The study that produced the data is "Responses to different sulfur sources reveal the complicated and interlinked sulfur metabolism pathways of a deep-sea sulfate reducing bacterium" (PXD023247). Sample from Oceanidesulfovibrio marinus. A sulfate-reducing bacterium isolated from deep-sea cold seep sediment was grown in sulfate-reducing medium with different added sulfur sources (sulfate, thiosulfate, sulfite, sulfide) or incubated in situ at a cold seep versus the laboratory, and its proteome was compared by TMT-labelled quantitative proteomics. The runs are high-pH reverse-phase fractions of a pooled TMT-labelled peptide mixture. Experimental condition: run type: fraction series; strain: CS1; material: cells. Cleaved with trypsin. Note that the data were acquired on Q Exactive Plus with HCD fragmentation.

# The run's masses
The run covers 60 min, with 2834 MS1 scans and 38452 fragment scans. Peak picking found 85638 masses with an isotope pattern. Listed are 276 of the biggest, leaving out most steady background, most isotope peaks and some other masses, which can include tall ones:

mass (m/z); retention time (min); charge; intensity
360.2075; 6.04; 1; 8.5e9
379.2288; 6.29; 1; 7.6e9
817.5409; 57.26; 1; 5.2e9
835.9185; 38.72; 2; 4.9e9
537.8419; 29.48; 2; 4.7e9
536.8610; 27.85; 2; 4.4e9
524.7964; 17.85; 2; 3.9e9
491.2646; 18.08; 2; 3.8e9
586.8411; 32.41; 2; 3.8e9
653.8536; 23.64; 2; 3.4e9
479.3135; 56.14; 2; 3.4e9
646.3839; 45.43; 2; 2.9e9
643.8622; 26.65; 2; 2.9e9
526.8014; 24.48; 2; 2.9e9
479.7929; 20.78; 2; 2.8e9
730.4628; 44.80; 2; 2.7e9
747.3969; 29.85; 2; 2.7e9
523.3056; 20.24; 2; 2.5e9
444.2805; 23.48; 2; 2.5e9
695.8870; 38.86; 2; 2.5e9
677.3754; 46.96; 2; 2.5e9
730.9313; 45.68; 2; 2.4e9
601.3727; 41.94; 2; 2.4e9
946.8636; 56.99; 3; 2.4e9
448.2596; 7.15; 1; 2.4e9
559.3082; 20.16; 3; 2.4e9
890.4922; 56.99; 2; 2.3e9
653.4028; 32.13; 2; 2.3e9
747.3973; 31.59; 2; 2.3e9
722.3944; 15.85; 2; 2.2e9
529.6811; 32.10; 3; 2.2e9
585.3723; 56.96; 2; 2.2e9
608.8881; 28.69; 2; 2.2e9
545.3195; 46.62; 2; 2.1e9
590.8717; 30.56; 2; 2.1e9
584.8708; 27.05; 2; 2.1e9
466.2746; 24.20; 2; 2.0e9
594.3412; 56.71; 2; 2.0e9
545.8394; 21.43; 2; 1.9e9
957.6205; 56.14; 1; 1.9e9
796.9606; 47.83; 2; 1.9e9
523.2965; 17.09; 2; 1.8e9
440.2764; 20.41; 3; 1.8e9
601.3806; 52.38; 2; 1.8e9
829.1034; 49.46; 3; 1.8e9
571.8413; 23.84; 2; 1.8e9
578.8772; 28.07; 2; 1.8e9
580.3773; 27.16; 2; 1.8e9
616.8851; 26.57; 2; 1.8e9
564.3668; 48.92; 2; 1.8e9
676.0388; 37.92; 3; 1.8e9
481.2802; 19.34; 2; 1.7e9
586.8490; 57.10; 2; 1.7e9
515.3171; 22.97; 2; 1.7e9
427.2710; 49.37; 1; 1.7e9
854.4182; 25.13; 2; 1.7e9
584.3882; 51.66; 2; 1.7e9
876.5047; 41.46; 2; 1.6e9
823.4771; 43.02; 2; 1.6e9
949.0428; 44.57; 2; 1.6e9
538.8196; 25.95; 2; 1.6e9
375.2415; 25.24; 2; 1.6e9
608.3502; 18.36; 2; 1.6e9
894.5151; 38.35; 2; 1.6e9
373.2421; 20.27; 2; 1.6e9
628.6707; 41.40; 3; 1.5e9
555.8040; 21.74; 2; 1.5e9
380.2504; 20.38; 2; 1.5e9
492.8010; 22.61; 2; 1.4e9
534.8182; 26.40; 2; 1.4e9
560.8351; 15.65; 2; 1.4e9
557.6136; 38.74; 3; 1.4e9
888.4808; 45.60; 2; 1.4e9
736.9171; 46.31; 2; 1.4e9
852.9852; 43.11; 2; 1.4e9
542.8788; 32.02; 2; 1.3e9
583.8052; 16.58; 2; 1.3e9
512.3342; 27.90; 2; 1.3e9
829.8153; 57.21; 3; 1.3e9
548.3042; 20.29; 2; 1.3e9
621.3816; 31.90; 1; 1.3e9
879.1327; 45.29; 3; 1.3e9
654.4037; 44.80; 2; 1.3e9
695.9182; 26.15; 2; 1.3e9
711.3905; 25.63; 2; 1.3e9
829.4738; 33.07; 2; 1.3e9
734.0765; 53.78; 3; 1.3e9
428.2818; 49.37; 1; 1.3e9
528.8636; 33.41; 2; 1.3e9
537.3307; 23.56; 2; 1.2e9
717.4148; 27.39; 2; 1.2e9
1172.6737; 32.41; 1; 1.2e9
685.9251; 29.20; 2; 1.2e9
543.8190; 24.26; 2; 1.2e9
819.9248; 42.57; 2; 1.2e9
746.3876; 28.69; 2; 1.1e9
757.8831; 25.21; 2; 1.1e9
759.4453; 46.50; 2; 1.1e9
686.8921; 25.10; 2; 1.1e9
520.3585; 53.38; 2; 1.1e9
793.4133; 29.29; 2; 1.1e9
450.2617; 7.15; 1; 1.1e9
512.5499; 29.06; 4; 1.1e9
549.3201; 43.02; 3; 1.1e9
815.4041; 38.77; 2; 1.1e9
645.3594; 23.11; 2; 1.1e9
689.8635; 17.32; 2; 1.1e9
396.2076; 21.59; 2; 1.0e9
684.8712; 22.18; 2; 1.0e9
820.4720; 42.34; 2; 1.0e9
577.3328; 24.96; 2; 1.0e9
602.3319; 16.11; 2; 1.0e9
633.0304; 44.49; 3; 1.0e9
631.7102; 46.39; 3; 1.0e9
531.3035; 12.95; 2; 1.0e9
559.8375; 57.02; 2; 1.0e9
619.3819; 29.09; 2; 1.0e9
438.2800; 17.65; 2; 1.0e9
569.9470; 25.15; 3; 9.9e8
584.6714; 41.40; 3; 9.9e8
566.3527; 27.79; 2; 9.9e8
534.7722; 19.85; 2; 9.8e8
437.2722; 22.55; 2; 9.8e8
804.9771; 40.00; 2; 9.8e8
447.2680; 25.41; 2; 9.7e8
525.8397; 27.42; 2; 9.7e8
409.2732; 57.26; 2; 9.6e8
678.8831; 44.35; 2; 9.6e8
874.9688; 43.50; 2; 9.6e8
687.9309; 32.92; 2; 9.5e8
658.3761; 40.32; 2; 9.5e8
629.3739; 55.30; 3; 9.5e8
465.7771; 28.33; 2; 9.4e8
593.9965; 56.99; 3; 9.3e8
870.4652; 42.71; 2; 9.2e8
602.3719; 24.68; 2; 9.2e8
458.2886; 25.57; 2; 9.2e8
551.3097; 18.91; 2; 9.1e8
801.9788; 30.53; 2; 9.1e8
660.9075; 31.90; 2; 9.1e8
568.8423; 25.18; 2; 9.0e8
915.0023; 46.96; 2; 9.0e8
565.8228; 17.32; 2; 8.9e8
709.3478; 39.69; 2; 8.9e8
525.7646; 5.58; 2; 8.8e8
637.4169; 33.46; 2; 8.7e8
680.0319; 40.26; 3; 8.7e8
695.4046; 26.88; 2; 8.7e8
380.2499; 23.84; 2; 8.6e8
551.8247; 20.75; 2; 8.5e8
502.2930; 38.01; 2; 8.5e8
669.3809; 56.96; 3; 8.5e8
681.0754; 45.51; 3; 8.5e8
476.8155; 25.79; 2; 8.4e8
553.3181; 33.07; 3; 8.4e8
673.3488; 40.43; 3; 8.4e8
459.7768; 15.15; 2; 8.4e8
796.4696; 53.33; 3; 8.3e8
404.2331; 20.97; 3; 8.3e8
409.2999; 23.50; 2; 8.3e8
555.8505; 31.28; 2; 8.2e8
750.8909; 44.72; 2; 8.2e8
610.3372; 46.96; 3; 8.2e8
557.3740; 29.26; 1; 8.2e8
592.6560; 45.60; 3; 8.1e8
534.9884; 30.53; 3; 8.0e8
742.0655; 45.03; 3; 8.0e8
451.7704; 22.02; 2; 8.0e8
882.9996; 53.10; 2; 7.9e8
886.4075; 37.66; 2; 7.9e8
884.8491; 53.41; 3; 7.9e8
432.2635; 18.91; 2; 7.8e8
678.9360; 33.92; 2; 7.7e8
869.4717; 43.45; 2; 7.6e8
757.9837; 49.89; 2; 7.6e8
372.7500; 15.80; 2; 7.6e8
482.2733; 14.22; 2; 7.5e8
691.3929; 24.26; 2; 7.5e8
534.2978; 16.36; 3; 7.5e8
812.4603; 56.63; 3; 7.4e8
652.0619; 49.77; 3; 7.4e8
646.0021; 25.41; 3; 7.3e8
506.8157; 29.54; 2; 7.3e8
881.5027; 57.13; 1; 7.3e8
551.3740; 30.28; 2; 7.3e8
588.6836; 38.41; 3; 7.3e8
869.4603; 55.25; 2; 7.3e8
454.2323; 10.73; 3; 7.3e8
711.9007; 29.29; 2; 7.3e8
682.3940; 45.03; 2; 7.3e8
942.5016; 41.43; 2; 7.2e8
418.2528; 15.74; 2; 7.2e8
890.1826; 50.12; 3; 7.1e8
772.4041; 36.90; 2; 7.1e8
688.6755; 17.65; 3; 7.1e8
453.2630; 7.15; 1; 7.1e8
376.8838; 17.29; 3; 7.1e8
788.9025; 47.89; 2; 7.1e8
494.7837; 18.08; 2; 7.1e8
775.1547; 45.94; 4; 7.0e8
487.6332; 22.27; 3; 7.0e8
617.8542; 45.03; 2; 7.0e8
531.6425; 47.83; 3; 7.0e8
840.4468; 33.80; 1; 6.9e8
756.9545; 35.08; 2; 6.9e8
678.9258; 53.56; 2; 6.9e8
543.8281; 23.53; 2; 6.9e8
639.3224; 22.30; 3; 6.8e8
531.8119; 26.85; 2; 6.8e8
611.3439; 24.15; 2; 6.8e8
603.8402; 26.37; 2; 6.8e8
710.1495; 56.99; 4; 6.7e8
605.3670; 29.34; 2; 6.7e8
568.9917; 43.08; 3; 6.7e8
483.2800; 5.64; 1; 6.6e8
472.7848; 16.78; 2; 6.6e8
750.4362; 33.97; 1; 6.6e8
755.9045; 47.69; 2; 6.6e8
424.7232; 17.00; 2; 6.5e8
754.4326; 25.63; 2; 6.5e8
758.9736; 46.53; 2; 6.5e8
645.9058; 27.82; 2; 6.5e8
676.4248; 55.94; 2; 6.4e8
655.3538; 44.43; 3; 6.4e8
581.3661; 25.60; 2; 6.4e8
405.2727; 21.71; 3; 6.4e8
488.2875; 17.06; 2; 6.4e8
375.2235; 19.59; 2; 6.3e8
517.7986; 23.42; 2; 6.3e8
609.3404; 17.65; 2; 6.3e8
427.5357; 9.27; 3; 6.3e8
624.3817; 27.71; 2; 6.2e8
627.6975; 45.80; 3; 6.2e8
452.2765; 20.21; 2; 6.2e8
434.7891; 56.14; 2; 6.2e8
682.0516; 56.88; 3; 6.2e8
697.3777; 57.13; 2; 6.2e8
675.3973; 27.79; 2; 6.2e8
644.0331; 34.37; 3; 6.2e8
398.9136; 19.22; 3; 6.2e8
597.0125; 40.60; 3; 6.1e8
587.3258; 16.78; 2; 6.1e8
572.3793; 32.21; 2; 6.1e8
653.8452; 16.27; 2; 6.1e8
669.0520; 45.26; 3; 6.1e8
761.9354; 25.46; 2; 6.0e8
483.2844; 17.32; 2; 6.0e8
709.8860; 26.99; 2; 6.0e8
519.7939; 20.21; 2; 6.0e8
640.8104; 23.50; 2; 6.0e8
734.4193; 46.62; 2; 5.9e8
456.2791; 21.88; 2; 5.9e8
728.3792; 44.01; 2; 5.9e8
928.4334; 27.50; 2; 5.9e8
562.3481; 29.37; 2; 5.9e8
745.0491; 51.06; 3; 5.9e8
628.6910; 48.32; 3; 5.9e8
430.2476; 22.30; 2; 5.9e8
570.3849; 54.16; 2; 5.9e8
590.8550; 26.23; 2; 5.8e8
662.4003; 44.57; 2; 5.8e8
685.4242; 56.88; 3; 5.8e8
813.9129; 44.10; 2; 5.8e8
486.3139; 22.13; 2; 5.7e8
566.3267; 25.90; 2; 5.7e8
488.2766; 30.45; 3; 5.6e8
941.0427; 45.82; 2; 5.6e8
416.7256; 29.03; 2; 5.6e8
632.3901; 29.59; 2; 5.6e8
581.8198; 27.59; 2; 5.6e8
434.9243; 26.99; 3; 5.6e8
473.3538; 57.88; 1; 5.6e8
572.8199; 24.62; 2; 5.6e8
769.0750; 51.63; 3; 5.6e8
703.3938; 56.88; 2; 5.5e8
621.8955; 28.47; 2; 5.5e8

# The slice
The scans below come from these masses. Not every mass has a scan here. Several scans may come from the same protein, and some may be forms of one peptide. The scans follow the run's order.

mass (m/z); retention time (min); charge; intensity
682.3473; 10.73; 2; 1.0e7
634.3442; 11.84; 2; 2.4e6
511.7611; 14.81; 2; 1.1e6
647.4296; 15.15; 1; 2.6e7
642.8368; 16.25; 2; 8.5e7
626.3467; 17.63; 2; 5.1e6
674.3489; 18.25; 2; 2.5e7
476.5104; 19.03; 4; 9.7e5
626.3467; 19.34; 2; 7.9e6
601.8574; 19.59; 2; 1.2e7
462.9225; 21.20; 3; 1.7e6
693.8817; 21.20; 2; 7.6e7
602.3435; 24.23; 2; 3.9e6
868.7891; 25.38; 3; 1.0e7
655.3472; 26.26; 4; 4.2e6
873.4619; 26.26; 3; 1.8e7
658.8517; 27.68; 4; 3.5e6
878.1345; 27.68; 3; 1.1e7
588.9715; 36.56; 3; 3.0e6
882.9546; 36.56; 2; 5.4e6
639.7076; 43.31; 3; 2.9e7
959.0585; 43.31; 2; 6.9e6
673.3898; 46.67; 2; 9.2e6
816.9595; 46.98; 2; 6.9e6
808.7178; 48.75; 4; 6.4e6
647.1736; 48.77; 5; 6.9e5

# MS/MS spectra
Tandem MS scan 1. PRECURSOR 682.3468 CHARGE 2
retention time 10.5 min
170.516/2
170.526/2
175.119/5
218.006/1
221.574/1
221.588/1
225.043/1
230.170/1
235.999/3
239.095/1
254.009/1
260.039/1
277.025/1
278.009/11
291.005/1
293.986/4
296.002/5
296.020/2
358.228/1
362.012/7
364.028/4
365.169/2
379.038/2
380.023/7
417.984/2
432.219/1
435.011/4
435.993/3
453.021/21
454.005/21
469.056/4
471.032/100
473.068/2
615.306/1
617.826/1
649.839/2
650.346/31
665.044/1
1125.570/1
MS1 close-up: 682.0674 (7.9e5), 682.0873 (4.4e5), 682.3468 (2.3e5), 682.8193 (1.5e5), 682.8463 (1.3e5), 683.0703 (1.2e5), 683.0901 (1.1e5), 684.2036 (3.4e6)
Putative IDs:
  [TMT6plex]-QQGM[Oxidation]LEAADR [fairly high]
Source protein: HAMP domain-containing protein (E8L03_02695, A0ABX6NCJ1)
Annotation: 175.119 [y1]; 230.170 [cleaved tag]; 358.228 [b1]; 432.219 [y4]; 650.346 [parent-CH4SO++]; 1125.570 [b9-CH4SO]

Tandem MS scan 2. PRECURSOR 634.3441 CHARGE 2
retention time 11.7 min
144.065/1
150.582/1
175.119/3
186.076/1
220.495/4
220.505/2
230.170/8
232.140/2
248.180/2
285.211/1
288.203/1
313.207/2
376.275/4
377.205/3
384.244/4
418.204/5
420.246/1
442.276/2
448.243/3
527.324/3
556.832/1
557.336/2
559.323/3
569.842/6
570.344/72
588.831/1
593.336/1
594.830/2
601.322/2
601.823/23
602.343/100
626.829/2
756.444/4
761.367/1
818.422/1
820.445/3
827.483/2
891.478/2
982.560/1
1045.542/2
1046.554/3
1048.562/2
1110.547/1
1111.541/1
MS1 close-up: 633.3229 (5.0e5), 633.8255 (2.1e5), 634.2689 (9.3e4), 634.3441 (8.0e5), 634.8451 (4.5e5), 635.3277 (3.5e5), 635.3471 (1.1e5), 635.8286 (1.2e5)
Putative IDs:
  [TMT6plex]-M[Oxidation]APAM[Oxidation]EK[TMT6plex] [fairly high]
Source protein: Uncharacterized protein (E8L03_10300, A0ABX6NFF3)
Annotation: 230.170 [cleaved tag]; 376.275 [y1]; 377.205 [b1]; 384.244 [b2-CH4SO]; 420.246 [a2]; 448.243 [b2]; 602.343 [parent-CH4SO++]; 756.444 [y5-CH4SO]; 820.445 [y5]; 827.483 [y6-CH4SO]; 891.478 [y6]

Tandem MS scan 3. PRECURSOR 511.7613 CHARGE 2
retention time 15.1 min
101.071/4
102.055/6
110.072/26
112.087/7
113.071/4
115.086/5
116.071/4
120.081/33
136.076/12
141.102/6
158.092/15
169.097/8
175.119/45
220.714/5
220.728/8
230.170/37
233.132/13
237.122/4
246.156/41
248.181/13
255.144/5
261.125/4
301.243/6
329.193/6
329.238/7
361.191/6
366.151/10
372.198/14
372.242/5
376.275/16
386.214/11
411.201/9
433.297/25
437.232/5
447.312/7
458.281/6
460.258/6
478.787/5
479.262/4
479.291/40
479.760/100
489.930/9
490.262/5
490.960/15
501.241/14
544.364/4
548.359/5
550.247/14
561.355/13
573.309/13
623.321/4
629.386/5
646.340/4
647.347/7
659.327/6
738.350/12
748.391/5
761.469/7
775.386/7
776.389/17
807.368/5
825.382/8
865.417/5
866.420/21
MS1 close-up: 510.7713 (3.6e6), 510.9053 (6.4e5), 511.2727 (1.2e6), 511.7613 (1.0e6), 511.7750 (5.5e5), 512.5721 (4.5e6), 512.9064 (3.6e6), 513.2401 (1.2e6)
Putative IDs:
  [TMT6plex]-VEDGM[Oxidation]AR [fairly high]
Source protein: Mechanosensitive ion channel (E8L03_12145, A0ABX6NHK5)
Annotation: 102.055 [imm(E)]; 112.087 [imm(R-NH3)]; 158.092 [y1-NH3]; 175.119 [y1]; 230.170 [cleaved tag]; 246.156 [y2]; 301.243 [a1]; 329.193 [y3-CH4SO]; 329.238 [b1]; 386.214 [y4-CH4SO]; 458.281 [b2]; 479.760 [parent-CH4SO++]; 501.241 [y5-CH4SO]; 573.309 [b3]

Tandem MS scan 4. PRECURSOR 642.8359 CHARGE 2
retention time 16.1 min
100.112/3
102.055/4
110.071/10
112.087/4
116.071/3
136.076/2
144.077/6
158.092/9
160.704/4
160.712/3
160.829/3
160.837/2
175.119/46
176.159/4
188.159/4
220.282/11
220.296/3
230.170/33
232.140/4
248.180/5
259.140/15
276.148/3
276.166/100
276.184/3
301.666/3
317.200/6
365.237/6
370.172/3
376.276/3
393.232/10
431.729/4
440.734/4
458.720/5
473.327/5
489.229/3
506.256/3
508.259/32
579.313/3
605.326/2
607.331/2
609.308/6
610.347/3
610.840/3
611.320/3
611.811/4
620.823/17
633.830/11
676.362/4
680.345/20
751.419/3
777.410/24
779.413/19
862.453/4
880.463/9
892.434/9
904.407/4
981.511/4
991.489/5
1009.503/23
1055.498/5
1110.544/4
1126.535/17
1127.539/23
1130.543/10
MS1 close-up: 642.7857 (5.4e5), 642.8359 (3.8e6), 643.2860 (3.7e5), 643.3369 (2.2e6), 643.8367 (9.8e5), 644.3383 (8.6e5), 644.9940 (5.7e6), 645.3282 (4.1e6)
Putative IDs:
  [TMT6plex]-YDTAVTETR [high]
Source protein: HAMP domain-containing protein (E8L03_02695, A0ABX6NCJ1)
Annotation: 102.055 [imm(E)]; 112.087 [imm(R-NH3)]; 136.076 [imm(Y)]; 158.092 [y1-NH3]; 175.119 [y1]; 230.170 [cleaved tag]; 259.140 [y2-NH3]; 276.166 [y2]; 365.237 [a1]; 393.232 [b1]; 489.229 [y4-NH3]; 506.256 [y4]; 508.259 [b2]; 605.326 [y5]; 609.308 [b3]; 633.830 [parent-H2O++]; 676.362 [y6]; 680.345 [b4]; 751.419 [a5]; 777.410 [y7]; 779.413 [b5]; 862.453 [b6-H2O]; 880.463 [b6]; 892.434 [y8]; 981.511 [a7]; 991.489 [b7-H2O]; 1009.503 [b7]; 1110.544 [b8]

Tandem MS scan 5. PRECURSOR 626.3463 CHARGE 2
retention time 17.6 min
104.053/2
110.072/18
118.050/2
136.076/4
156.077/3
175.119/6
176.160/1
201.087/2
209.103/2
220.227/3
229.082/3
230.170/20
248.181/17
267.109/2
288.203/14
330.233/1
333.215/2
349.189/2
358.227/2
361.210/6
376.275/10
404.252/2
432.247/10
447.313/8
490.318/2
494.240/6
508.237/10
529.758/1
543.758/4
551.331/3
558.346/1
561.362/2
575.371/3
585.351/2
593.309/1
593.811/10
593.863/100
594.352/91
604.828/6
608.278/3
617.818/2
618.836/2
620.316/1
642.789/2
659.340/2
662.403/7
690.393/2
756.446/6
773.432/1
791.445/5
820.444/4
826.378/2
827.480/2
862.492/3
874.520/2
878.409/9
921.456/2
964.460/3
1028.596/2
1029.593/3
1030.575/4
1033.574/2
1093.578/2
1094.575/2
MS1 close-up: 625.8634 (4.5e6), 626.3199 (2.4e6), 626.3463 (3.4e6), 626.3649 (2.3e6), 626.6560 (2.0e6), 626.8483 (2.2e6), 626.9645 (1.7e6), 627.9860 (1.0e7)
Against scan 2, the neutral mass is about 16.00 Da lighter. Recurring here: scan 2's y1 and y5. Moved by the same mass: that scan's b1 to 361.210, b2 to 432.247.
Putative IDs:
  [TMT6plex]-MAPAM[Oxidation]EK[TMT6plex] [fairly high]
Source protein: Uncharacterized protein (E8L03_10300, A0ABX6NFF3)
Annotation: 104.053 [imm(M)]; 230.170 [cleaved tag]; 333.215 [a1]; 361.210 [b1]; 376.275 [y1]; 404.252 [a2]; 432.247 [b2]; 756.446 [y5-CH4SO]; 820.444 [y5]; 827.480 [y6-CH4SO]

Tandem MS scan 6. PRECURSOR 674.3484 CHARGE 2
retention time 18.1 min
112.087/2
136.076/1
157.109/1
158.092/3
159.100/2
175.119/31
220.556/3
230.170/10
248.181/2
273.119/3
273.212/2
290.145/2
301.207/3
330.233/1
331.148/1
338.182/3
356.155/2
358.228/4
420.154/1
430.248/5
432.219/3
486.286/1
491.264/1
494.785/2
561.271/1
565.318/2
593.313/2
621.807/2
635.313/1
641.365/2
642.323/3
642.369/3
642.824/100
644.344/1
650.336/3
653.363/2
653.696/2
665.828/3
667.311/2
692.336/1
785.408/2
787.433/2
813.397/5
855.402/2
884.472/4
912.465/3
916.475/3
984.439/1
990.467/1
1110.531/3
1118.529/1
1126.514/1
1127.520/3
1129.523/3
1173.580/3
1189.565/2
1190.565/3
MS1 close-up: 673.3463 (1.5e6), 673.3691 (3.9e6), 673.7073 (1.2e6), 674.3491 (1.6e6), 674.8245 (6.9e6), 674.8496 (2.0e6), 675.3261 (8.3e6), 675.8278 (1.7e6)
Against scan 1, the neutral mass is about 16.00 Da lighter. Shared peaks include that scan's b1, y1 and y4.
Putative IDs:
  [TMT6plex]-QQGMLEAADR [high]
Source protein: HAMP domain-containing protein (E8L03_02695, A0ABX6NCJ1)
Annotation: 112.087 [imm(R-NH3)]; 157.109 [y1-H2O]; 158.092 [y1-NH3]; 175.119 [y1]; 230.170 [cleaved tag]; 273.119 [y2-NH3]; 290.145 [y2]; 330.233 [a1]; 358.228 [b1]; 432.219 [y4]; 486.286 [b2]; 665.828 [parent-NH3++]; 787.433 [b5]; 916.475 [b6]; 990.467 [y9]; 1173.580 [b9]
Probably mixed in: [TMT6plex]-AEYGYVM[Oxidation]DR [z=2] - 430.248 [b2]; 593.313 [b3]; 650.336 [b4]; 813.397 [b5]; 912.465 [b6]

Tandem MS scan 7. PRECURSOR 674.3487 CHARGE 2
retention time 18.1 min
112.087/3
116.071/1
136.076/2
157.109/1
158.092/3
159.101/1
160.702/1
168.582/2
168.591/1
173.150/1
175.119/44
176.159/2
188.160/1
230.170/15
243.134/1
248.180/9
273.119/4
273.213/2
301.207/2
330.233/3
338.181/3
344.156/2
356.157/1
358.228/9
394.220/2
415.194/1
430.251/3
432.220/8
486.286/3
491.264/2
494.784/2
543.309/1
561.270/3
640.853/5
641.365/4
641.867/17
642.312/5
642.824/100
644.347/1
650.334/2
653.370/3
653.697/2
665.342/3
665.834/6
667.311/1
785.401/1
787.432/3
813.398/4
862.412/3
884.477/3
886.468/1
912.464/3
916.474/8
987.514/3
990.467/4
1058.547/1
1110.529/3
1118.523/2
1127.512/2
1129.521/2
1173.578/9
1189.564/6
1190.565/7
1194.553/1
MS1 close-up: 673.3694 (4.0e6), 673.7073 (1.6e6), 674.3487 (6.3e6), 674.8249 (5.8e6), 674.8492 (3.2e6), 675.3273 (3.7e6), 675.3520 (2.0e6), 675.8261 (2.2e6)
The same precursor as scan 6 and at about the same time. The peaks in common include that scan's b1, b2, b5, b6, b9, y1, y4 and y9.
Putative IDs:
  [TMT6plex]-QQGMLEAADR [high]
Source protein: HAMP domain-containing protein (E8L03_02695, A0ABX6NCJ1)
Annotation: 112.087 [imm(R-NH3)]; 157.109 [y1-H2O]; 158.092 [y1-NH3]; 175.119 [y1]; 230.170 [cleaved tag]; 273.119 [y2-NH3]; 330.233 [a1]; 344.156 [y3-NH3]; 358.228 [b1]; 415.194 [y4-NH3]; 432.220 [y4]; 486.286 [b2]; 543.309 [b3]; 665.342 [parent-H2O++]; 665.834 [parent-NH3++]; 787.432 [b5]; 862.412 [y8]; 916.474 [b6]; 987.514 [b7]; 990.467 [y9]; 1058.547 [b8]; 1173.578 [b9]

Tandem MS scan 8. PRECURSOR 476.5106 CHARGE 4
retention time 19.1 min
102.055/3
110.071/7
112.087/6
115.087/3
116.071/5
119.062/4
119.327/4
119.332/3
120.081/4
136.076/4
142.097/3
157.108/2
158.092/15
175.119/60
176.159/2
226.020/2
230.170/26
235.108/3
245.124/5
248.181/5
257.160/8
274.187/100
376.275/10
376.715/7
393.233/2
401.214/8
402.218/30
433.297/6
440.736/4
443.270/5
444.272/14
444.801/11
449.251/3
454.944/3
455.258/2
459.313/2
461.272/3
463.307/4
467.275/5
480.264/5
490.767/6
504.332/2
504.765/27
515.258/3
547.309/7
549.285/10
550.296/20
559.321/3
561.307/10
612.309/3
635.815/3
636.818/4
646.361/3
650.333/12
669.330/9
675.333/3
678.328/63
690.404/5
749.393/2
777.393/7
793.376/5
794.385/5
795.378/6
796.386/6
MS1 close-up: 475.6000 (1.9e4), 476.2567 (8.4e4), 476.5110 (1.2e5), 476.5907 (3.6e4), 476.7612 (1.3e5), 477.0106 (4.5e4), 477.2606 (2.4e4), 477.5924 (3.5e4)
Putative IDs:
  [TMT6plex]-RHPEMQIIGPNPER [high]
Source protein: DUF89 family protein (DQK91_10205, A0A6P1ZHA8)
Annotation: 102.055 [imm(E)]; 110.071 [imm(H)]; 112.087 [imm(R-NH3)]; 157.108 [y1-H2O]; 158.092 [y1-NH3]; 175.119 [y1]; 230.170 [cleaved tag]; 401.214 [y3]; 440.736 [b5++]; 504.765 [b6++]; 515.258 [y4]; 561.307 [b7++]; 612.309 [y5]; 646.361 [b9++]; 669.330 [y6]

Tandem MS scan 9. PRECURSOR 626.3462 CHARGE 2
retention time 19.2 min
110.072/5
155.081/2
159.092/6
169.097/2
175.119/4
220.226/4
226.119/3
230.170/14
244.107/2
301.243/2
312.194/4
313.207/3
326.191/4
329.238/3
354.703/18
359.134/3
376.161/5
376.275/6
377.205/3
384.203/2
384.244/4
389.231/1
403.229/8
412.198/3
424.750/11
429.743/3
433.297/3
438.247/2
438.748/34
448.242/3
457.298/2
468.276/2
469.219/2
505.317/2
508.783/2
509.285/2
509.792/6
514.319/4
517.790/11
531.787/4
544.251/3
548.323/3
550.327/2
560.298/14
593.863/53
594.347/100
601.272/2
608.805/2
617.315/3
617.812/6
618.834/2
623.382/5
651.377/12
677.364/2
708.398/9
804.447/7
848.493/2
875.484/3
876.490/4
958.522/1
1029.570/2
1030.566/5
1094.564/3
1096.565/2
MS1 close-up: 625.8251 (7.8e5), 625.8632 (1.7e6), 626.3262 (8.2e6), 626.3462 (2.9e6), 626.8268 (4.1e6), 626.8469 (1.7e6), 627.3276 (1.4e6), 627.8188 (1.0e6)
Relative to scan 2, the neutral mass is about 16.00 Da lighter. Recurring here: that scan's b1, b2 and y1. Moved by the same mass: that scan's y5 to 804.447, y6 to 875.484.
Putative IDs:
  [TMT6plex]-M[Oxidation]APAMEK[TMT6plex] [fairly high]
Source protein: Uncharacterized protein (E8L03_10300, A0ABX6NFF3)
Annotation: 230.170 [cleaved tag]; 376.275 [y1]; 377.205 [b1]; 384.244 [b2-CH4SO]; 438.247 [y6++]; 448.242 [b2]; 505.317 [y2]; 594.347 [parent-CH4SO++]; 804.447 [y5]; 875.484 [y6]

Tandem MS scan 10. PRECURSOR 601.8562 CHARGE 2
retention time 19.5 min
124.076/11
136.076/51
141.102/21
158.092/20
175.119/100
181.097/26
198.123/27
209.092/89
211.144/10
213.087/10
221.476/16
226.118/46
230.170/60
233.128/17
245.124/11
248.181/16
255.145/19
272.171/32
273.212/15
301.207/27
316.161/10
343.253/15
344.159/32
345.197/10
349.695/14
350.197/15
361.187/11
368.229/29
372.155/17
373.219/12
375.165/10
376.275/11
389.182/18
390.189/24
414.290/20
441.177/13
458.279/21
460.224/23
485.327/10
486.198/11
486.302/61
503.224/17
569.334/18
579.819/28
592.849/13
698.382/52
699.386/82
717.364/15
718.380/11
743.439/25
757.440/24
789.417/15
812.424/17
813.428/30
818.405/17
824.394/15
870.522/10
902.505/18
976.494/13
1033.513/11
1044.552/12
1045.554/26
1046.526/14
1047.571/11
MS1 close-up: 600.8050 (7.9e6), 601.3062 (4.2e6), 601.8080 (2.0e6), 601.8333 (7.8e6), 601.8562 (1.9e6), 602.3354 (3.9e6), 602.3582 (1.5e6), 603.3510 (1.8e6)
Putative IDs:
  [TMT6plex]-ALASGGAIASR [high]
Source protein: Uncharacterized protein (E8L03_10300, A0ABX6NFF3)
Annotation: 158.092 [y1-NH3]; 175.119 [y1]; 230.170 [cleaved tag]; 245.124 [y2-NH3]; 273.212 [a1]; 301.207 [b1]; 316.161 [y3-NH3]; 414.290 [b2]; 485.327 [b3]; 592.849 [parent-H2O++]; 718.380 [y8]; 757.440 [b7]; 789.417 [y9]; 870.522 [b8]; 902.505 [y10]
Probably mixed in: [TMT6plex]-DDGTVTPLR [z=2] - 460.224 [b2]; 486.302 [y4]; 717.364 [b5]; 743.439 [y7]; 818.405 [b6]

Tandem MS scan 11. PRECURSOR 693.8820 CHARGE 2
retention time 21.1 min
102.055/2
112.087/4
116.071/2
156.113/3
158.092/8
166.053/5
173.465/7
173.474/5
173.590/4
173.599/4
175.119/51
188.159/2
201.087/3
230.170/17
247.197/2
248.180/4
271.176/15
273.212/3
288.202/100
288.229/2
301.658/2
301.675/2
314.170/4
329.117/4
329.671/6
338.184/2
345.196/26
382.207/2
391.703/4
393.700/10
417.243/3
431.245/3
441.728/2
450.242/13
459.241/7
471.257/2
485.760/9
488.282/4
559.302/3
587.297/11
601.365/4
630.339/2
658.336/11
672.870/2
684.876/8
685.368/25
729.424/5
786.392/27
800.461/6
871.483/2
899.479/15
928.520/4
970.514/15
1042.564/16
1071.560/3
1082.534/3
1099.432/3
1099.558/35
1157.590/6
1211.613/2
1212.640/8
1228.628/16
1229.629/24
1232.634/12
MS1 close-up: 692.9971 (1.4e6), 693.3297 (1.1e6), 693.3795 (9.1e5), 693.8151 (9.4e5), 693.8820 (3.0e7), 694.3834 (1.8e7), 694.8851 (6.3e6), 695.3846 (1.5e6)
Putative IDs:
  [TMT6plex]-DNQAQLAEIR [high]
Source protein: HAMP domain-containing protein (E8L03_02695, A0ABX6NCJ1)
Annotation: 102.055 [imm(E)]; 112.087 [imm(R-NH3)]; 158.092 [y1-NH3]; 175.119 [y1]; 201.087 [internal-AE]; 230.170 [cleaved tag]; 271.176 [y2-NH3]; 288.202 [y2]; 314.170 [internal-LAE]; 345.196 [b1]; 417.243 [y3]; 431.245 [a2]; 459.241 [b2]; 471.257 [y4-NH3]; 488.282 [y4]; 559.302 [a3]; 587.297 [b3]; 601.365 [y5]; 630.339 [a4]; 658.336 [b4]; 684.876 [parent-H2O++]; 685.368 [parent-NH3++]; 729.424 [y6]; 786.392 [b5]; 800.461 [y7]; 871.483 [a6]; 899.479 [b6]; 928.520 [y8]; 970.514 [b7]; 1042.564 [y9]; 1071.560 [a8]; 1082.534 [b8-NH3]; 1099.558 [b8]; 1212.640 [b9]

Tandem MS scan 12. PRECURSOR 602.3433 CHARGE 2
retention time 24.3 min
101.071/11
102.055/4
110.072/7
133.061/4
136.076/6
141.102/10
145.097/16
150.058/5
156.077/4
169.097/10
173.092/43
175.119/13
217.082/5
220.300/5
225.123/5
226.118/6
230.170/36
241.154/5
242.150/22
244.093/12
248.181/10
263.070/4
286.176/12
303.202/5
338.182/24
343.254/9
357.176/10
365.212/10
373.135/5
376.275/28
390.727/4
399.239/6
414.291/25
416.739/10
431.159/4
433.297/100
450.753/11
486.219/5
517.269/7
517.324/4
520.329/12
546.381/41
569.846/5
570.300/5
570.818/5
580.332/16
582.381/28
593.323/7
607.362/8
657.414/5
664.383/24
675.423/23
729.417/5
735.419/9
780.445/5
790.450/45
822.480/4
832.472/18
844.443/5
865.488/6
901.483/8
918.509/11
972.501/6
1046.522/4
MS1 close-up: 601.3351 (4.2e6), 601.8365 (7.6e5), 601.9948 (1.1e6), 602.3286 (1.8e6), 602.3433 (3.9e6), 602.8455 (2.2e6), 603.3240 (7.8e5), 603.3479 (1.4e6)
Putative IDs:
  TALQDELGK[TMT6plex] [high]
Source protein: Uncharacterized protein (E8L03_10300, A0ABX6NFF3)
Annotation: 101.071 [imm(Q)]; 102.055 [imm(E)]; 145.097 [a2]; 173.092 [b2]; 230.170 [cleaved tag]; 242.150 [internal-LQ]; 244.093 [internal-QD]; 286.176 [b3]; 357.176 [internal-LQD]; 373.135 [internal-QDE]; 376.275 [y1]; 433.297 [y2]; 450.753 [y6-H2O++]; 486.219 [internal-LQDE]; 546.381 [y3]; 657.414 [y4-H2O]; 675.423 [y4]; 790.450 [y5]; 901.483 [y6-NH3]; 918.509 [y6]

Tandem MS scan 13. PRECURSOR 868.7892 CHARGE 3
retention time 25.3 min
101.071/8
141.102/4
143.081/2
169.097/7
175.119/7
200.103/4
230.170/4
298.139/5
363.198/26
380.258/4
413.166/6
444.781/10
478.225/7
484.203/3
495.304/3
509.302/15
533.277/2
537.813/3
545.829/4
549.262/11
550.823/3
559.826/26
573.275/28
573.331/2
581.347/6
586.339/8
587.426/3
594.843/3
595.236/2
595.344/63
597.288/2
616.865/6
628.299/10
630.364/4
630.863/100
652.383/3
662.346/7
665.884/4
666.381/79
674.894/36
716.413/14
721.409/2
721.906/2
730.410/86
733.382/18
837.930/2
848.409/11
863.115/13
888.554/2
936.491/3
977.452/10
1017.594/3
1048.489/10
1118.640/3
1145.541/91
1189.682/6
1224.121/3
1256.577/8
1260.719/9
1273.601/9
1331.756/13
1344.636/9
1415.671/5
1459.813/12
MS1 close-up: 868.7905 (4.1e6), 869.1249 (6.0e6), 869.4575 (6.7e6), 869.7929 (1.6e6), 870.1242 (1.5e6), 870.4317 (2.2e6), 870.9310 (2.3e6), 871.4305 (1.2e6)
Putative IDs:
  [TMT6plex]-K[TMT6plex]TAEETAAAQPAEDALADSTR [high]
Source protein: Uncharacterized protein (E8L03_10300, A0ABX6NFF3)
Annotation: 101.071 [imm(Q)]; 141.102 [internal-PA-CO]; 143.081 [internal-AA]; 169.097 [internal-PA]; 175.119 [y1]; 200.103 [internal-AQ]; 230.170 [cleaved tag]; 298.139 [internal-PAE]; 363.198 [y3]; 380.258 [b3++]; 413.166 [internal-PAED]; 444.781 [b4++]; 478.225 [y4]; 484.203 [internal-PAEDA]; 509.302 [b5++]; 549.262 [y5]; 550.823 [b6-H2O++]; 559.826 [b6++]; 573.275 [y11++]; 586.339 [b7-H2O++]; 587.426 [b1]; 595.344 [b7++]; 597.288 [internal-PAEDAL]; 628.299 [y12-H2O++]; 630.863 [b8++]; 662.346 [y6]; 666.381 [b9++]; 721.409 [b10-H2O++]; 721.906 [b10-H2O++ 13C]; 730.410 [b10++]; 733.382 [y7]; 848.409 [y8]; 863.115 [parent-NH3+++]; 888.554 [b4]; 936.491 [b14++]; 977.452 [y9]; 1017.594 [b5]; 1048.489 [y10]; 1118.640 [b6]; 1145.541 [y11]; 1189.682 [b7]; 1256.577 [y12-NH3]; 1260.719 [b8]; 1273.601 [y12]; 1331.756 [b9]; 1344.636 [y13]; 1415.671 [y14]; 1459.813 [b10]

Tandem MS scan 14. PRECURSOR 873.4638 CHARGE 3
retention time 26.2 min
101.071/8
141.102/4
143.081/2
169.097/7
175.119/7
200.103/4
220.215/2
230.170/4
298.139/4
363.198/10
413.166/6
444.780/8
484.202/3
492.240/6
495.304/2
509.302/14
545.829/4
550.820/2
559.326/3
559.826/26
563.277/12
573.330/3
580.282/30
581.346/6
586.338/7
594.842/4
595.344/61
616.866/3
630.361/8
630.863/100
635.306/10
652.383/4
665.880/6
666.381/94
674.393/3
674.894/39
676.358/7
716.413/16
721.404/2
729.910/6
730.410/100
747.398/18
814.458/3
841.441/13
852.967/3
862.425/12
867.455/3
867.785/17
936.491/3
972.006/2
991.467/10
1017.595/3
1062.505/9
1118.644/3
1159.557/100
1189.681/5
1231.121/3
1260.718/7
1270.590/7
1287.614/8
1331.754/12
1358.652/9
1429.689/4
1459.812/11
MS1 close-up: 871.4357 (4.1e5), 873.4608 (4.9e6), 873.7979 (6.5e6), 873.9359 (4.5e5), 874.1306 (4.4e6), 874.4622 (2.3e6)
Putative IDs:
  [TMT6plex]-K[TMT6plex]TAEETAAAQPAEDALAESTR [high]
Source protein: Uncharacterized protein (E8L03_10300, A0ABX6NFF3)
Annotation: 101.071 [imm(Q)]; 141.102 [internal-PA-CO]; 143.081 [internal-AA]; 169.097 [internal-PA]; 175.119 [y1]; 200.103 [internal-AQ]; 230.170 [cleaved tag]; 298.139 [internal-PAE]; 363.198 [y3]; 413.166 [internal-PAED]; 444.780 [b4++]; 484.202 [internal-PAEDA]; 492.240 [y4]; 509.302 [b5++]; 550.820 [b6-H2O++]; 559.826 [b6++]; 563.277 [y5]; 580.282 [y11++]; 586.338 [b7-H2O++]; 595.344 [b7++]; 630.863 [b8++]; 635.306 [y12-H2O++]; 666.381 [b9++]; 676.358 [y6]; 721.404 [b10-H2O++]; 730.410 [b10++]; 747.398 [y7]; 814.458 [b12++]; 862.425 [y8]; 867.455 [parent-H2O+++]; 867.785 [parent-NH3+++]; 936.491 [b14++]; 972.006 [b15++]; 991.467 [y9]; 1017.595 [b5]; 1062.505 [y10]; 1118.644 [b6]; 1159.557 [y11]; 1189.681 [b7]; 1260.718 [b8]; 1270.590 [y12-NH3]; 1287.614 [y12]; 1331.754 [b9]; 1358.652 [y13]; 1429.689 [y14]; 1459.812 [b10]

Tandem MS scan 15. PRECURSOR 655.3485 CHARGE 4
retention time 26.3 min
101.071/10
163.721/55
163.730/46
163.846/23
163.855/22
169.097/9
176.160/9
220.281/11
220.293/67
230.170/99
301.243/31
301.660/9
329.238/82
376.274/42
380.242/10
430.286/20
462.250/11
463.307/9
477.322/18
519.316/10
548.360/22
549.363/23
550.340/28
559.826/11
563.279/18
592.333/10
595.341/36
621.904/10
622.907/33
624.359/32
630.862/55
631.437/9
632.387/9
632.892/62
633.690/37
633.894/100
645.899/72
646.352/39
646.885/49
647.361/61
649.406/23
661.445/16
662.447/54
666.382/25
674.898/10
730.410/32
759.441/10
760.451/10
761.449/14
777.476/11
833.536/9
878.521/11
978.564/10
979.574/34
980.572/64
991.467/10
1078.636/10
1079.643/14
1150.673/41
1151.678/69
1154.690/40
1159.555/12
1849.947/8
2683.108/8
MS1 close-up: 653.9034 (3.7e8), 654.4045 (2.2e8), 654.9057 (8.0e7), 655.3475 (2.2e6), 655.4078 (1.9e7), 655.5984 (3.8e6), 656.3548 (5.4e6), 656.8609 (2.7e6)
Same neutral mass as scan 14, at another charge and at about the same time. The peaks in common include that scan's b6++, b7++, b8++, b9++, b10++, y5, y9 and y11.
Putative IDs:
  [TMT6plex]-K[TMT6plex]TAEETAAAQPAEDALAESTR [fairly high]
Source protein: Uncharacterized protein (E8L03_10300, A0ABX6NFF3)
Annotation: 101.071 [imm(Q)]; 230.170 [cleaved tag]; 559.826 [b6++]; 563.279 [y5]; 595.341 [b7++]; 630.862 [b8++]; 666.382 [b9++]; 730.410 [b10++]; 991.467 [y9]; 1159.555 [y11]

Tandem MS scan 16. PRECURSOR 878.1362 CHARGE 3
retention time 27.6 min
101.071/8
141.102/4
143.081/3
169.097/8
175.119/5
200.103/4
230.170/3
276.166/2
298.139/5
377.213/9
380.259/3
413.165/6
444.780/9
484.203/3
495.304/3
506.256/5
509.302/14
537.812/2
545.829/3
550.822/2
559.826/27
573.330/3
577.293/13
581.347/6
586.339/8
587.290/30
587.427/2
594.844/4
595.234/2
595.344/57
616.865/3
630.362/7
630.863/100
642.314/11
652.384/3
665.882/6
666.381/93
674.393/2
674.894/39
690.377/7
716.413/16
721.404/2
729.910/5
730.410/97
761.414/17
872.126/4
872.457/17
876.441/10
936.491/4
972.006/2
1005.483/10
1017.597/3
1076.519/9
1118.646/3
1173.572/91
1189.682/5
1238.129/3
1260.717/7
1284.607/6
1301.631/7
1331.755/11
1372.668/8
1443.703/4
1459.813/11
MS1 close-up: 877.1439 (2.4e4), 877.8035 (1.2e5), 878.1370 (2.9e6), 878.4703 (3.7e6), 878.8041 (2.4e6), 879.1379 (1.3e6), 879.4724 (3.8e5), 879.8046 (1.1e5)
Putative IDs:
  [TMT6plex]-K[TMT6plex]TAEETAAAQPAEDALAETTR [high]
Source protein: Uncharacterized protein (E8L03_10300, A0ABX6NFF3)
Annotation: 101.071 [imm(Q)]; 141.102 [internal-PA-CO]; 143.081 [internal-AA]; 169.097 [internal-PA]; 175.119 [y1]; 200.103 [internal-AQ]; 230.170 [cleaved tag]; 276.166 [y2]; 298.139 [internal-PAE]; 377.213 [y3]; 380.259 [b3++]; 413.165 [internal-PAED]; 444.780 [b4++]; 484.203 [internal-PAEDA]; 506.256 [y4]; 509.302 [b5++]; 550.822 [b6-H2O++]; 559.826 [b6++]; 577.293 [y5]; 586.339 [b7-H2O++]; 587.290 [y11++]; 587.427 [b1]; 595.344 [b7++]; 630.863 [b8++]; 642.314 [y12-H2O++]; 666.381 [b9++]; 690.377 [y6]; 721.404 [b10-H2O++]; 730.410 [b10++]; 761.414 [y7]; 872.126 [parent-H2O+++]; 872.457 [parent-NH3+++]; 876.441 [y8]; 936.491 [b14++]; 972.006 [b15++]; 1005.483 [y9]; 1017.597 [b5]; 1076.519 [y10]; 1118.646 [b6]; 1173.572 [y11]; 1189.682 [b7]; 1260.717 [b8]; 1284.607 [y12-NH3]; 1301.631 [y12]; 1331.755 [b9]; 1372.668 [y13]; 1443.703 [y14]; 1459.813 [b10]

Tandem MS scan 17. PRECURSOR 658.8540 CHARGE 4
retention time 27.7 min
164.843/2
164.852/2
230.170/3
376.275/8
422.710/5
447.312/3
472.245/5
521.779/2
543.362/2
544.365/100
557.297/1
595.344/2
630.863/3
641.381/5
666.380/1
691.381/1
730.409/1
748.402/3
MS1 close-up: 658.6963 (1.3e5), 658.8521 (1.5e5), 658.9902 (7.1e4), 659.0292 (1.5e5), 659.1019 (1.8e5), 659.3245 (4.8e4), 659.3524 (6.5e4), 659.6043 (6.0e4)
Same neutral mass as scan 16, at another charge and at about the same time. Recurring here: that scan's b7++, b8++, b9++ and b10++.
Putative IDs:
  [TMT6plex]-K[TMT6plex]TAEETAAAQPAEDALAETTR [low]
Source protein: Uncharacterized protein (E8L03_10300, A0ABX6NFF3), if the peptide is right
Annotation: 230.170 [cleaved tag]; 595.344 [b7++]; 630.863 [b8++]; 666.380 [b9++]; 730.409 [b10++]

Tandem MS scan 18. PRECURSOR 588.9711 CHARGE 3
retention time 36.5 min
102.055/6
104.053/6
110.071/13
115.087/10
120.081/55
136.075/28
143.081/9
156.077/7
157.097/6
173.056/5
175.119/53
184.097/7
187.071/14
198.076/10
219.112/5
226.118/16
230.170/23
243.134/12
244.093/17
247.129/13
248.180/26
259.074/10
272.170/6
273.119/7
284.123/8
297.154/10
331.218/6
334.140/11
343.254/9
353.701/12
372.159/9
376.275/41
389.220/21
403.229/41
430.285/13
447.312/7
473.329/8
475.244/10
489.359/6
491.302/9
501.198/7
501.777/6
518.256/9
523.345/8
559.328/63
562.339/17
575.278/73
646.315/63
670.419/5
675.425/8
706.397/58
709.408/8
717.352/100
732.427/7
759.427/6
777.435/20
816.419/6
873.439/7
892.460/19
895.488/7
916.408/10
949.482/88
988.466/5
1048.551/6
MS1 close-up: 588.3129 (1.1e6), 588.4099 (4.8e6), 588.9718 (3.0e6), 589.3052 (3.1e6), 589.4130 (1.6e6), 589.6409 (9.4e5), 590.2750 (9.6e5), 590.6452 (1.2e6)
Putative IDs:
  [TMT6plex]-TVEFADGVAAGDLDR [high]
Source protein: HAMP domain-containing protein (E8L03_02695, A0ABX6NCJ1)
Annotation: 102.055 [imm(E)]; 115.087 [internal-AA-CO]; 120.081 [imm(F)]; 143.081 [internal-AA]; 157.097 [internal-GV]; 173.056 [internal-DG]; 175.119 [y1]; 187.071 [internal-AD]; 219.112 [internal-FA]; 230.170 [cleaved tag]; 244.093 [internal-ADG]; 273.119 [y2-NH3]; 331.218 [b1]; 334.140 [internal-FAD]; 403.229 [y3]; 430.285 [b2]; 518.256 [y4]; 559.328 [b3]; 575.278 [y5]; 646.315 [y6]; 706.397 [b4]; 717.352 [y7]; 759.427 [b5-H2O]; 777.435 [b5]; 816.419 [y8]; 873.439 [y9]; 892.460 [b6]; 949.482 [b7]; 988.466 [y10]; 1048.551 [b8]

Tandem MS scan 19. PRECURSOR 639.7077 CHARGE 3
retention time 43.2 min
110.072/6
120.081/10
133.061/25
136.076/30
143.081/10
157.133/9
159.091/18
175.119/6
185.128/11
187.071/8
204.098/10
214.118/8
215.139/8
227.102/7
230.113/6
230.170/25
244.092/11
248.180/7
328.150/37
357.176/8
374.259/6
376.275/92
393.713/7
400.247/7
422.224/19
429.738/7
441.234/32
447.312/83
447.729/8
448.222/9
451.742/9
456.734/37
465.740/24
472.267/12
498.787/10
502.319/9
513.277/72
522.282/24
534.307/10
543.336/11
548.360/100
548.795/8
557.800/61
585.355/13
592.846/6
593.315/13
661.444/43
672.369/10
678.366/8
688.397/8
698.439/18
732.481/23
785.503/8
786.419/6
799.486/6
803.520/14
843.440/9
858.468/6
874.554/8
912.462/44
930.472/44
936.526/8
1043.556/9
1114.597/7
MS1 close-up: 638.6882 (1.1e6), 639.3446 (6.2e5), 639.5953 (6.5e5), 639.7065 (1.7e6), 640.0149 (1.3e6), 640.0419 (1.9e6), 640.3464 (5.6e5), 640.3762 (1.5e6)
Putative IDs:
  [TMT6plex]-ELAENGSIAAALTAK[TMT6plex] [high]
Source protein: Uncharacterized protein (E8L03_10300, A0ABX6NFF3)
Annotation: 143.081 [internal-AA]; 157.133 [internal-LA-CO]; 185.128 [internal-LA]; 214.118 [internal-AAA]; 215.139 [internal-LT]; 230.170 [cleaved tag]; 244.092 [internal-EN]; 376.275 [y1]; 447.312 [y2]; 543.336 [b3]; 548.360 [y3]; 661.444 [y4]; 732.481 [y5]; 785.503 [y6-H2O]; 786.419 [b5]; 803.520 [y6]; 843.440 [b6]; 874.554 [y7]; 912.462 [b7-H2O]; 930.472 [b7]; 1043.556 [b8]; 1114.597 [b9]

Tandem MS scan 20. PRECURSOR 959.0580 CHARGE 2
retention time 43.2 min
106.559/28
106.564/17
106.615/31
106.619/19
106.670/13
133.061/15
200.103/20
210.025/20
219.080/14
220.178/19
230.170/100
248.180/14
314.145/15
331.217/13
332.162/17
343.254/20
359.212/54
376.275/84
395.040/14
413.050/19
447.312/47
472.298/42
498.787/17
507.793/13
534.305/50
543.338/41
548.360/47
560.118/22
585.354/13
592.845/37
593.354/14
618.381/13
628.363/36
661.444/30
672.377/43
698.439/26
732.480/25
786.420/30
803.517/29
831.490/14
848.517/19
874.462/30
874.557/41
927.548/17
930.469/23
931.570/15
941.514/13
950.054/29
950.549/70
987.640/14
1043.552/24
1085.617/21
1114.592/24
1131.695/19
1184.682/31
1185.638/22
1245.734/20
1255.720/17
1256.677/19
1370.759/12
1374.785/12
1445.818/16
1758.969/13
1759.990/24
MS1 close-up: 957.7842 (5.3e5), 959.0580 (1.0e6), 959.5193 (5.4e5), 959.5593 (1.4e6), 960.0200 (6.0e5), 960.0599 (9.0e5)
Same neutral mass as scan 19, in a different charge state and at about the same time. Shared peaks include that scan's b9, y1, y2, y3, y4, y5, y6 and y7.
Putative IDs:
  [TMT6plex]-ELAENGSIAAALTAK[TMT6plex] [high]
Source protein: Uncharacterized protein (E8L03_10300, A0ABX6NFF3)
Annotation: 230.170 [cleaved tag]; 331.217 [a1]; 359.212 [b1]; 376.275 [y1]; 447.312 [y2]; 472.298 [b2]; 543.338 [b3]; 548.360 [y3]; 661.444 [y4]; 672.377 [b4]; 732.480 [y5]; 786.420 [b5]; 803.517 [y6]; 874.557 [y7]; 930.469 [b7]; 950.054 [parent-H2O++]; 950.549 [parent-NH3++]; 987.640 [y8]; 1043.552 [b8]; 1114.592 [b9]; 1131.695 [y10]; 1185.638 [b10]; 1245.734 [y11]; 1256.677 [b11]; 1374.785 [y12]; 1445.818 [y13]

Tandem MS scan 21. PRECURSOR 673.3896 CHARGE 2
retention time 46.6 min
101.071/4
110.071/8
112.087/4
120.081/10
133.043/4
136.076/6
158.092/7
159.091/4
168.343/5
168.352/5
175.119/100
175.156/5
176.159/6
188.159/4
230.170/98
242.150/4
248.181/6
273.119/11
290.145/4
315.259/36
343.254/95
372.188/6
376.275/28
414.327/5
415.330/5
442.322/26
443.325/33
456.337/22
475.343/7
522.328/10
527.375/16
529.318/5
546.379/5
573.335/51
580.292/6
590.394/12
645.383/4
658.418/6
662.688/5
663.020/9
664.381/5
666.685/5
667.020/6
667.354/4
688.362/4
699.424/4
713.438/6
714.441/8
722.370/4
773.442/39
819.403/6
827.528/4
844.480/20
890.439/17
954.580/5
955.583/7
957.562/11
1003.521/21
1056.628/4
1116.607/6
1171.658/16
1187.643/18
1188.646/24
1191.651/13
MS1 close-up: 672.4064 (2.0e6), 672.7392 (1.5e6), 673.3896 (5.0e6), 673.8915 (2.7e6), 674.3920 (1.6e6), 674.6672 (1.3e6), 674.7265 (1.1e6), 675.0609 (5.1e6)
Putative IDs:
  [TMT6plex]-LIAMDAIVDR [high]
Source protein: HAMP domain-containing protein (E8L03_02695, A0ABX6NCJ1)
Annotation: 112.087 [imm(R-NH3)]; 158.092 [y1-NH3]; 175.119 [y1]; 230.170 [cleaved tag]; 273.119 [y2-NH3]; 290.145 [y2]; 315.259 [a1]; 343.254 [b1]; 372.188 [y3-NH3]; 456.337 [b2]; 527.375 [b3]; 573.335 [y5]; 658.418 [b4]; 664.381 [parent-H2O++]; 688.362 [y6]; 773.442 [b5]; 819.403 [y7]; 844.480 [b6]; 890.439 [y8]; 957.562 [b7]; 1003.521 [y9]; 1056.628 [b8]; 1171.658 [b9]

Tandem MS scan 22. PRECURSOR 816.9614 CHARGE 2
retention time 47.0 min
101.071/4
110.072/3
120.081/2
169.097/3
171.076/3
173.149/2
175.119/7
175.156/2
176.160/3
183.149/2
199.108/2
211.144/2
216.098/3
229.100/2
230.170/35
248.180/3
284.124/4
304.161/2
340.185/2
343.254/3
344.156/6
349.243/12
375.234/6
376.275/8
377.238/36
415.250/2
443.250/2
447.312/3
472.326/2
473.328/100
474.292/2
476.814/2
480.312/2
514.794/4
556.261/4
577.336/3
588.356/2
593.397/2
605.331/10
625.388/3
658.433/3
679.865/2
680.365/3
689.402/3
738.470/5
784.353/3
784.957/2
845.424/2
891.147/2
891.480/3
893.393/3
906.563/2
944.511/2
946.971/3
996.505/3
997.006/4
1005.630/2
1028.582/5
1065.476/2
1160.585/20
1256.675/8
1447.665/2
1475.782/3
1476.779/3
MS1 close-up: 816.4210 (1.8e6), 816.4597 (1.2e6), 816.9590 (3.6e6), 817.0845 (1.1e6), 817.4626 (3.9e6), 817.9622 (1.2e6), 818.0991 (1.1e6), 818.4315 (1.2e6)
Putative IDs:
  [TMT6plex]-FPMPLETDPK[TMT6plex] [high]
Source protein: Mechanosensitive ion channel (E8L03_12145, A0ABX6NHK5)
Annotation: 120.081 [imm(F)]; 183.149 [internal-PL-CO]; 211.144 [internal-PL]; 229.100 [internal-PM]; 230.170 [cleaved tag]; 340.185 [internal-PLE]; 349.243 [a1]; 376.275 [y1]; 377.238 [b1]; 473.328 [y2]; 474.292 [b2]; 514.794 [y7++]; 556.261 [internal-PLETD]; 577.336 [a3]; 588.356 [y3]; 605.331 [b3]; 689.402 [y4]; 944.511 [b6]; 1028.582 [y7]; 1160.585 [b8]; 1256.675 [y9]

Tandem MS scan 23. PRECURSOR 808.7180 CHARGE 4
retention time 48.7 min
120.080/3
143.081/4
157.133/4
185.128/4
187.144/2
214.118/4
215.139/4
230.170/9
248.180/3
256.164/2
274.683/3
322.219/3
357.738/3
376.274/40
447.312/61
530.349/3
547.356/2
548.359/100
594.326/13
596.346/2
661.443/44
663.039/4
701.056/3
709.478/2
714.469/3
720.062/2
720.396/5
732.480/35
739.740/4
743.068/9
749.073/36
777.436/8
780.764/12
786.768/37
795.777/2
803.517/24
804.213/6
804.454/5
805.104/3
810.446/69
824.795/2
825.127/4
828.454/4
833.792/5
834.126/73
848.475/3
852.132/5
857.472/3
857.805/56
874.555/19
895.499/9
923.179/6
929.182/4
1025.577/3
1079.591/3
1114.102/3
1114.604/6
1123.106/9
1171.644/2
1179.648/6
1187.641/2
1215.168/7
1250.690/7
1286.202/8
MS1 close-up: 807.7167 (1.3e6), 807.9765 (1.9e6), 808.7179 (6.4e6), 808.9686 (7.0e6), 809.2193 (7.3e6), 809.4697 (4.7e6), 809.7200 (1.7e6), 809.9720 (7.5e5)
Relative to scan 20, this peptide measures about 1314.74 Da heavier. Shared peaks include that scan's y1, y2, y3, y4, y5, y6 and y7.
Putative IDs:
  [TMT6plex]-TTLREELDK[TMT6plex]ELAENGSIAAALTAK[TMT6plex] [high]
Source protein: Uncharacterized protein (E8L03_10300, A0ABX6NFF3)
Annotation: 143.081 [internal-AA]; 157.133 [internal-LA-CO]; 185.128 [internal-LA]; 187.144 [internal-TL-CO]; 214.118 [internal-AAA]; 215.139 [internal-TL]; 230.170 [cleaved tag]; 256.164 [internal-IAA]; 274.683 [y3++]; 322.219 [y4-H2O++]; 357.738 [y5-H2O++]; 376.274 [y1]; 447.312 [y2]; 530.349 [y3-H2O]; 548.359 [y3]; 594.326 [b8++]; 596.346 [b11+++]; 661.443 [y4]; 663.039 [b13+++]; 701.056 [b14+++]; 714.469 [y5-H2O]; 720.062 [b15+++]; 720.396 [b15+++ 13C]; 732.480 [y5]; 749.073 [b16+++]; 786.768 [b17+++]; 803.517 [y6]; 804.213 [parent-H2O++++]; 804.454 [parent-NH3++++]; 810.446 [b18+++]; 834.126 [b19+++]; 857.805 [b20+++]; 874.555 [y7]; 895.499 [b21+++]; 929.182 [b22+++]; 1079.591 [b15++]; 1114.102 [b16-H2O++]; 1114.604 [b16-H2O++ 13C]; 1123.106 [b16++]; 1179.648 [b17++]; 1187.641 [b8]; 1215.168 [b18++]; 1250.690 [b19++]; 1286.202 [b20++]

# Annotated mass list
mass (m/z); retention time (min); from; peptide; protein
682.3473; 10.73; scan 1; [TMT6plex]-QQGM[Oxidation]LEAADR; HAMP domain-containing protein (A0ABX6NCJ1)
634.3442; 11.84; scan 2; [TMT6plex]-M[Oxidation]APAM[Oxidation]EK[TMT6plex]; Uncharacterized protein (A0ABX6NFF3)
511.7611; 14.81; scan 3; [TMT6plex]-VEDGM[Oxidation]AR; Mechanosensitive ion channel (A0ABX6NHK5)
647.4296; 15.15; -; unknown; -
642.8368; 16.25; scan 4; [TMT6plex]-YDTAVTETR; HAMP domain-containing protein (A0ABX6NCJ1)
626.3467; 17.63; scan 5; [TMT6plex]-MAPAM[Oxidation]EK[TMT6plex]; Uncharacterized protein (A0ABX6NFF3)
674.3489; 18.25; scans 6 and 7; [TMT6plex]-QQGMLEAADR; HAMP domain-containing protein (A0ABX6NCJ1)
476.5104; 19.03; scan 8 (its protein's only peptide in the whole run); [TMT6plex]-RHPEMQIIGPNPER; DUF89 family protein (A0A6P1ZHA8) (rests on one peptide)
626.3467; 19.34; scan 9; [TMT6plex]-M[Oxidation]APAMEK[TMT6plex]; Uncharacterized protein (A0ABX6NFF3)
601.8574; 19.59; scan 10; [TMT6plex]-ALASGGAIASR; Uncharacterized protein (A0ABX6NFF3)
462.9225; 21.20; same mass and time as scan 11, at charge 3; [TMT6plex]-DNQAQLAEIR; HAMP domain-containing protein (A0ABX6NCJ1)
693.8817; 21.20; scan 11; [TMT6plex]-DNQAQLAEIR; HAMP domain-containing protein (A0ABX6NCJ1)
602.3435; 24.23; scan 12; TALQDELGK[TMT6plex]; Uncharacterized protein (A0ABX6NFF3)
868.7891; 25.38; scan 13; [TMT6plex]-K[TMT6plex]TAEETAAAQPAEDALADSTR; Uncharacterized protein (A0ABX6NFF3)
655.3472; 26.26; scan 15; [TMT6plex]-K[TMT6plex]TAEETAAAQPAEDALAESTR; Uncharacterized protein (A0ABX6NFF3)
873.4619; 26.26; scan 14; [TMT6plex]-K[TMT6plex]TAEETAAAQPAEDALAESTR; Uncharacterized protein (A0ABX6NFF3)
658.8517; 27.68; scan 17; [TMT6plex]-K[TMT6plex]TAEETAAAQPAEDALAETTR (uncertain); Uncharacterized protein (A0ABX6NFF3), if the peptide is right
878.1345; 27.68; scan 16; [TMT6plex]-K[TMT6plex]TAEETAAAQPAEDALAETTR; Uncharacterized protein (A0ABX6NFF3)
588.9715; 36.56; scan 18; [TMT6plex]-TVEFADGVAAGDLDR; HAMP domain-containing protein (A0ABX6NCJ1)
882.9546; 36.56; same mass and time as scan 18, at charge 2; [TMT6plex]-TVEFADGVAAGDLDR; HAMP domain-containing protein (A0ABX6NCJ1)
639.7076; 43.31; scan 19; [TMT6plex]-ELAENGSIAAALTAK[TMT6plex]; Uncharacterized protein (A0ABX6NFF3)
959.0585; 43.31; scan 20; [TMT6plex]-ELAENGSIAAALTAK[TMT6plex]; Uncharacterized protein (A0ABX6NFF3)
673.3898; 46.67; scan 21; [TMT6plex]-LIAMDAIVDR; HAMP domain-containing protein (A0ABX6NCJ1)
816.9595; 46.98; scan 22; [TMT6plex]-FPMPLETDPK[TMT6plex]; Mechanosensitive ion channel (A0ABX6NHK5)
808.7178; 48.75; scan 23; [TMT6plex]-TTLREELDK[TMT6plex]ELAENGSIAAALTAK[TMT6plex]; Uncharacterized protein (A0ABX6NFF3)
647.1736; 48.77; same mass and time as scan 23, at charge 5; [TMT6plex]-TTLREELDK[TMT6plex]ELAENGSIAAALTAK[TMT6plex]; Uncharacterized protein (A0ABX6NFF3)

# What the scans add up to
- Scans 1, 4, 6, 7, 11, 18 and 21: 5 peptides of HAMP domain-containing protein (E8L03_02695, A0ABX6NCJ1). These scans cover residues 63-72, 188-196, 221-230, 368-382 and 446-455 of its 732 residues.
- Scans 2, 5, 9, 10, 12, 13, 14, 15, 16, 19, 20 and 23: 8 peptides of Uncharacterized protein (E8L03_10300, A0ABX6NFF3). These scans cover residues 760-804, 825-845, 890-910, 1042-1061 and 1170-1176 of its 1347 residues. Scan 17 may belong here too.
- Scans 3 and 22: 2 peptides of Mechanosensitive ion channel (E8L03_12145, A0ABX6NHK5). These scans cover residues 39-45 and 695-704 of its 820 residues.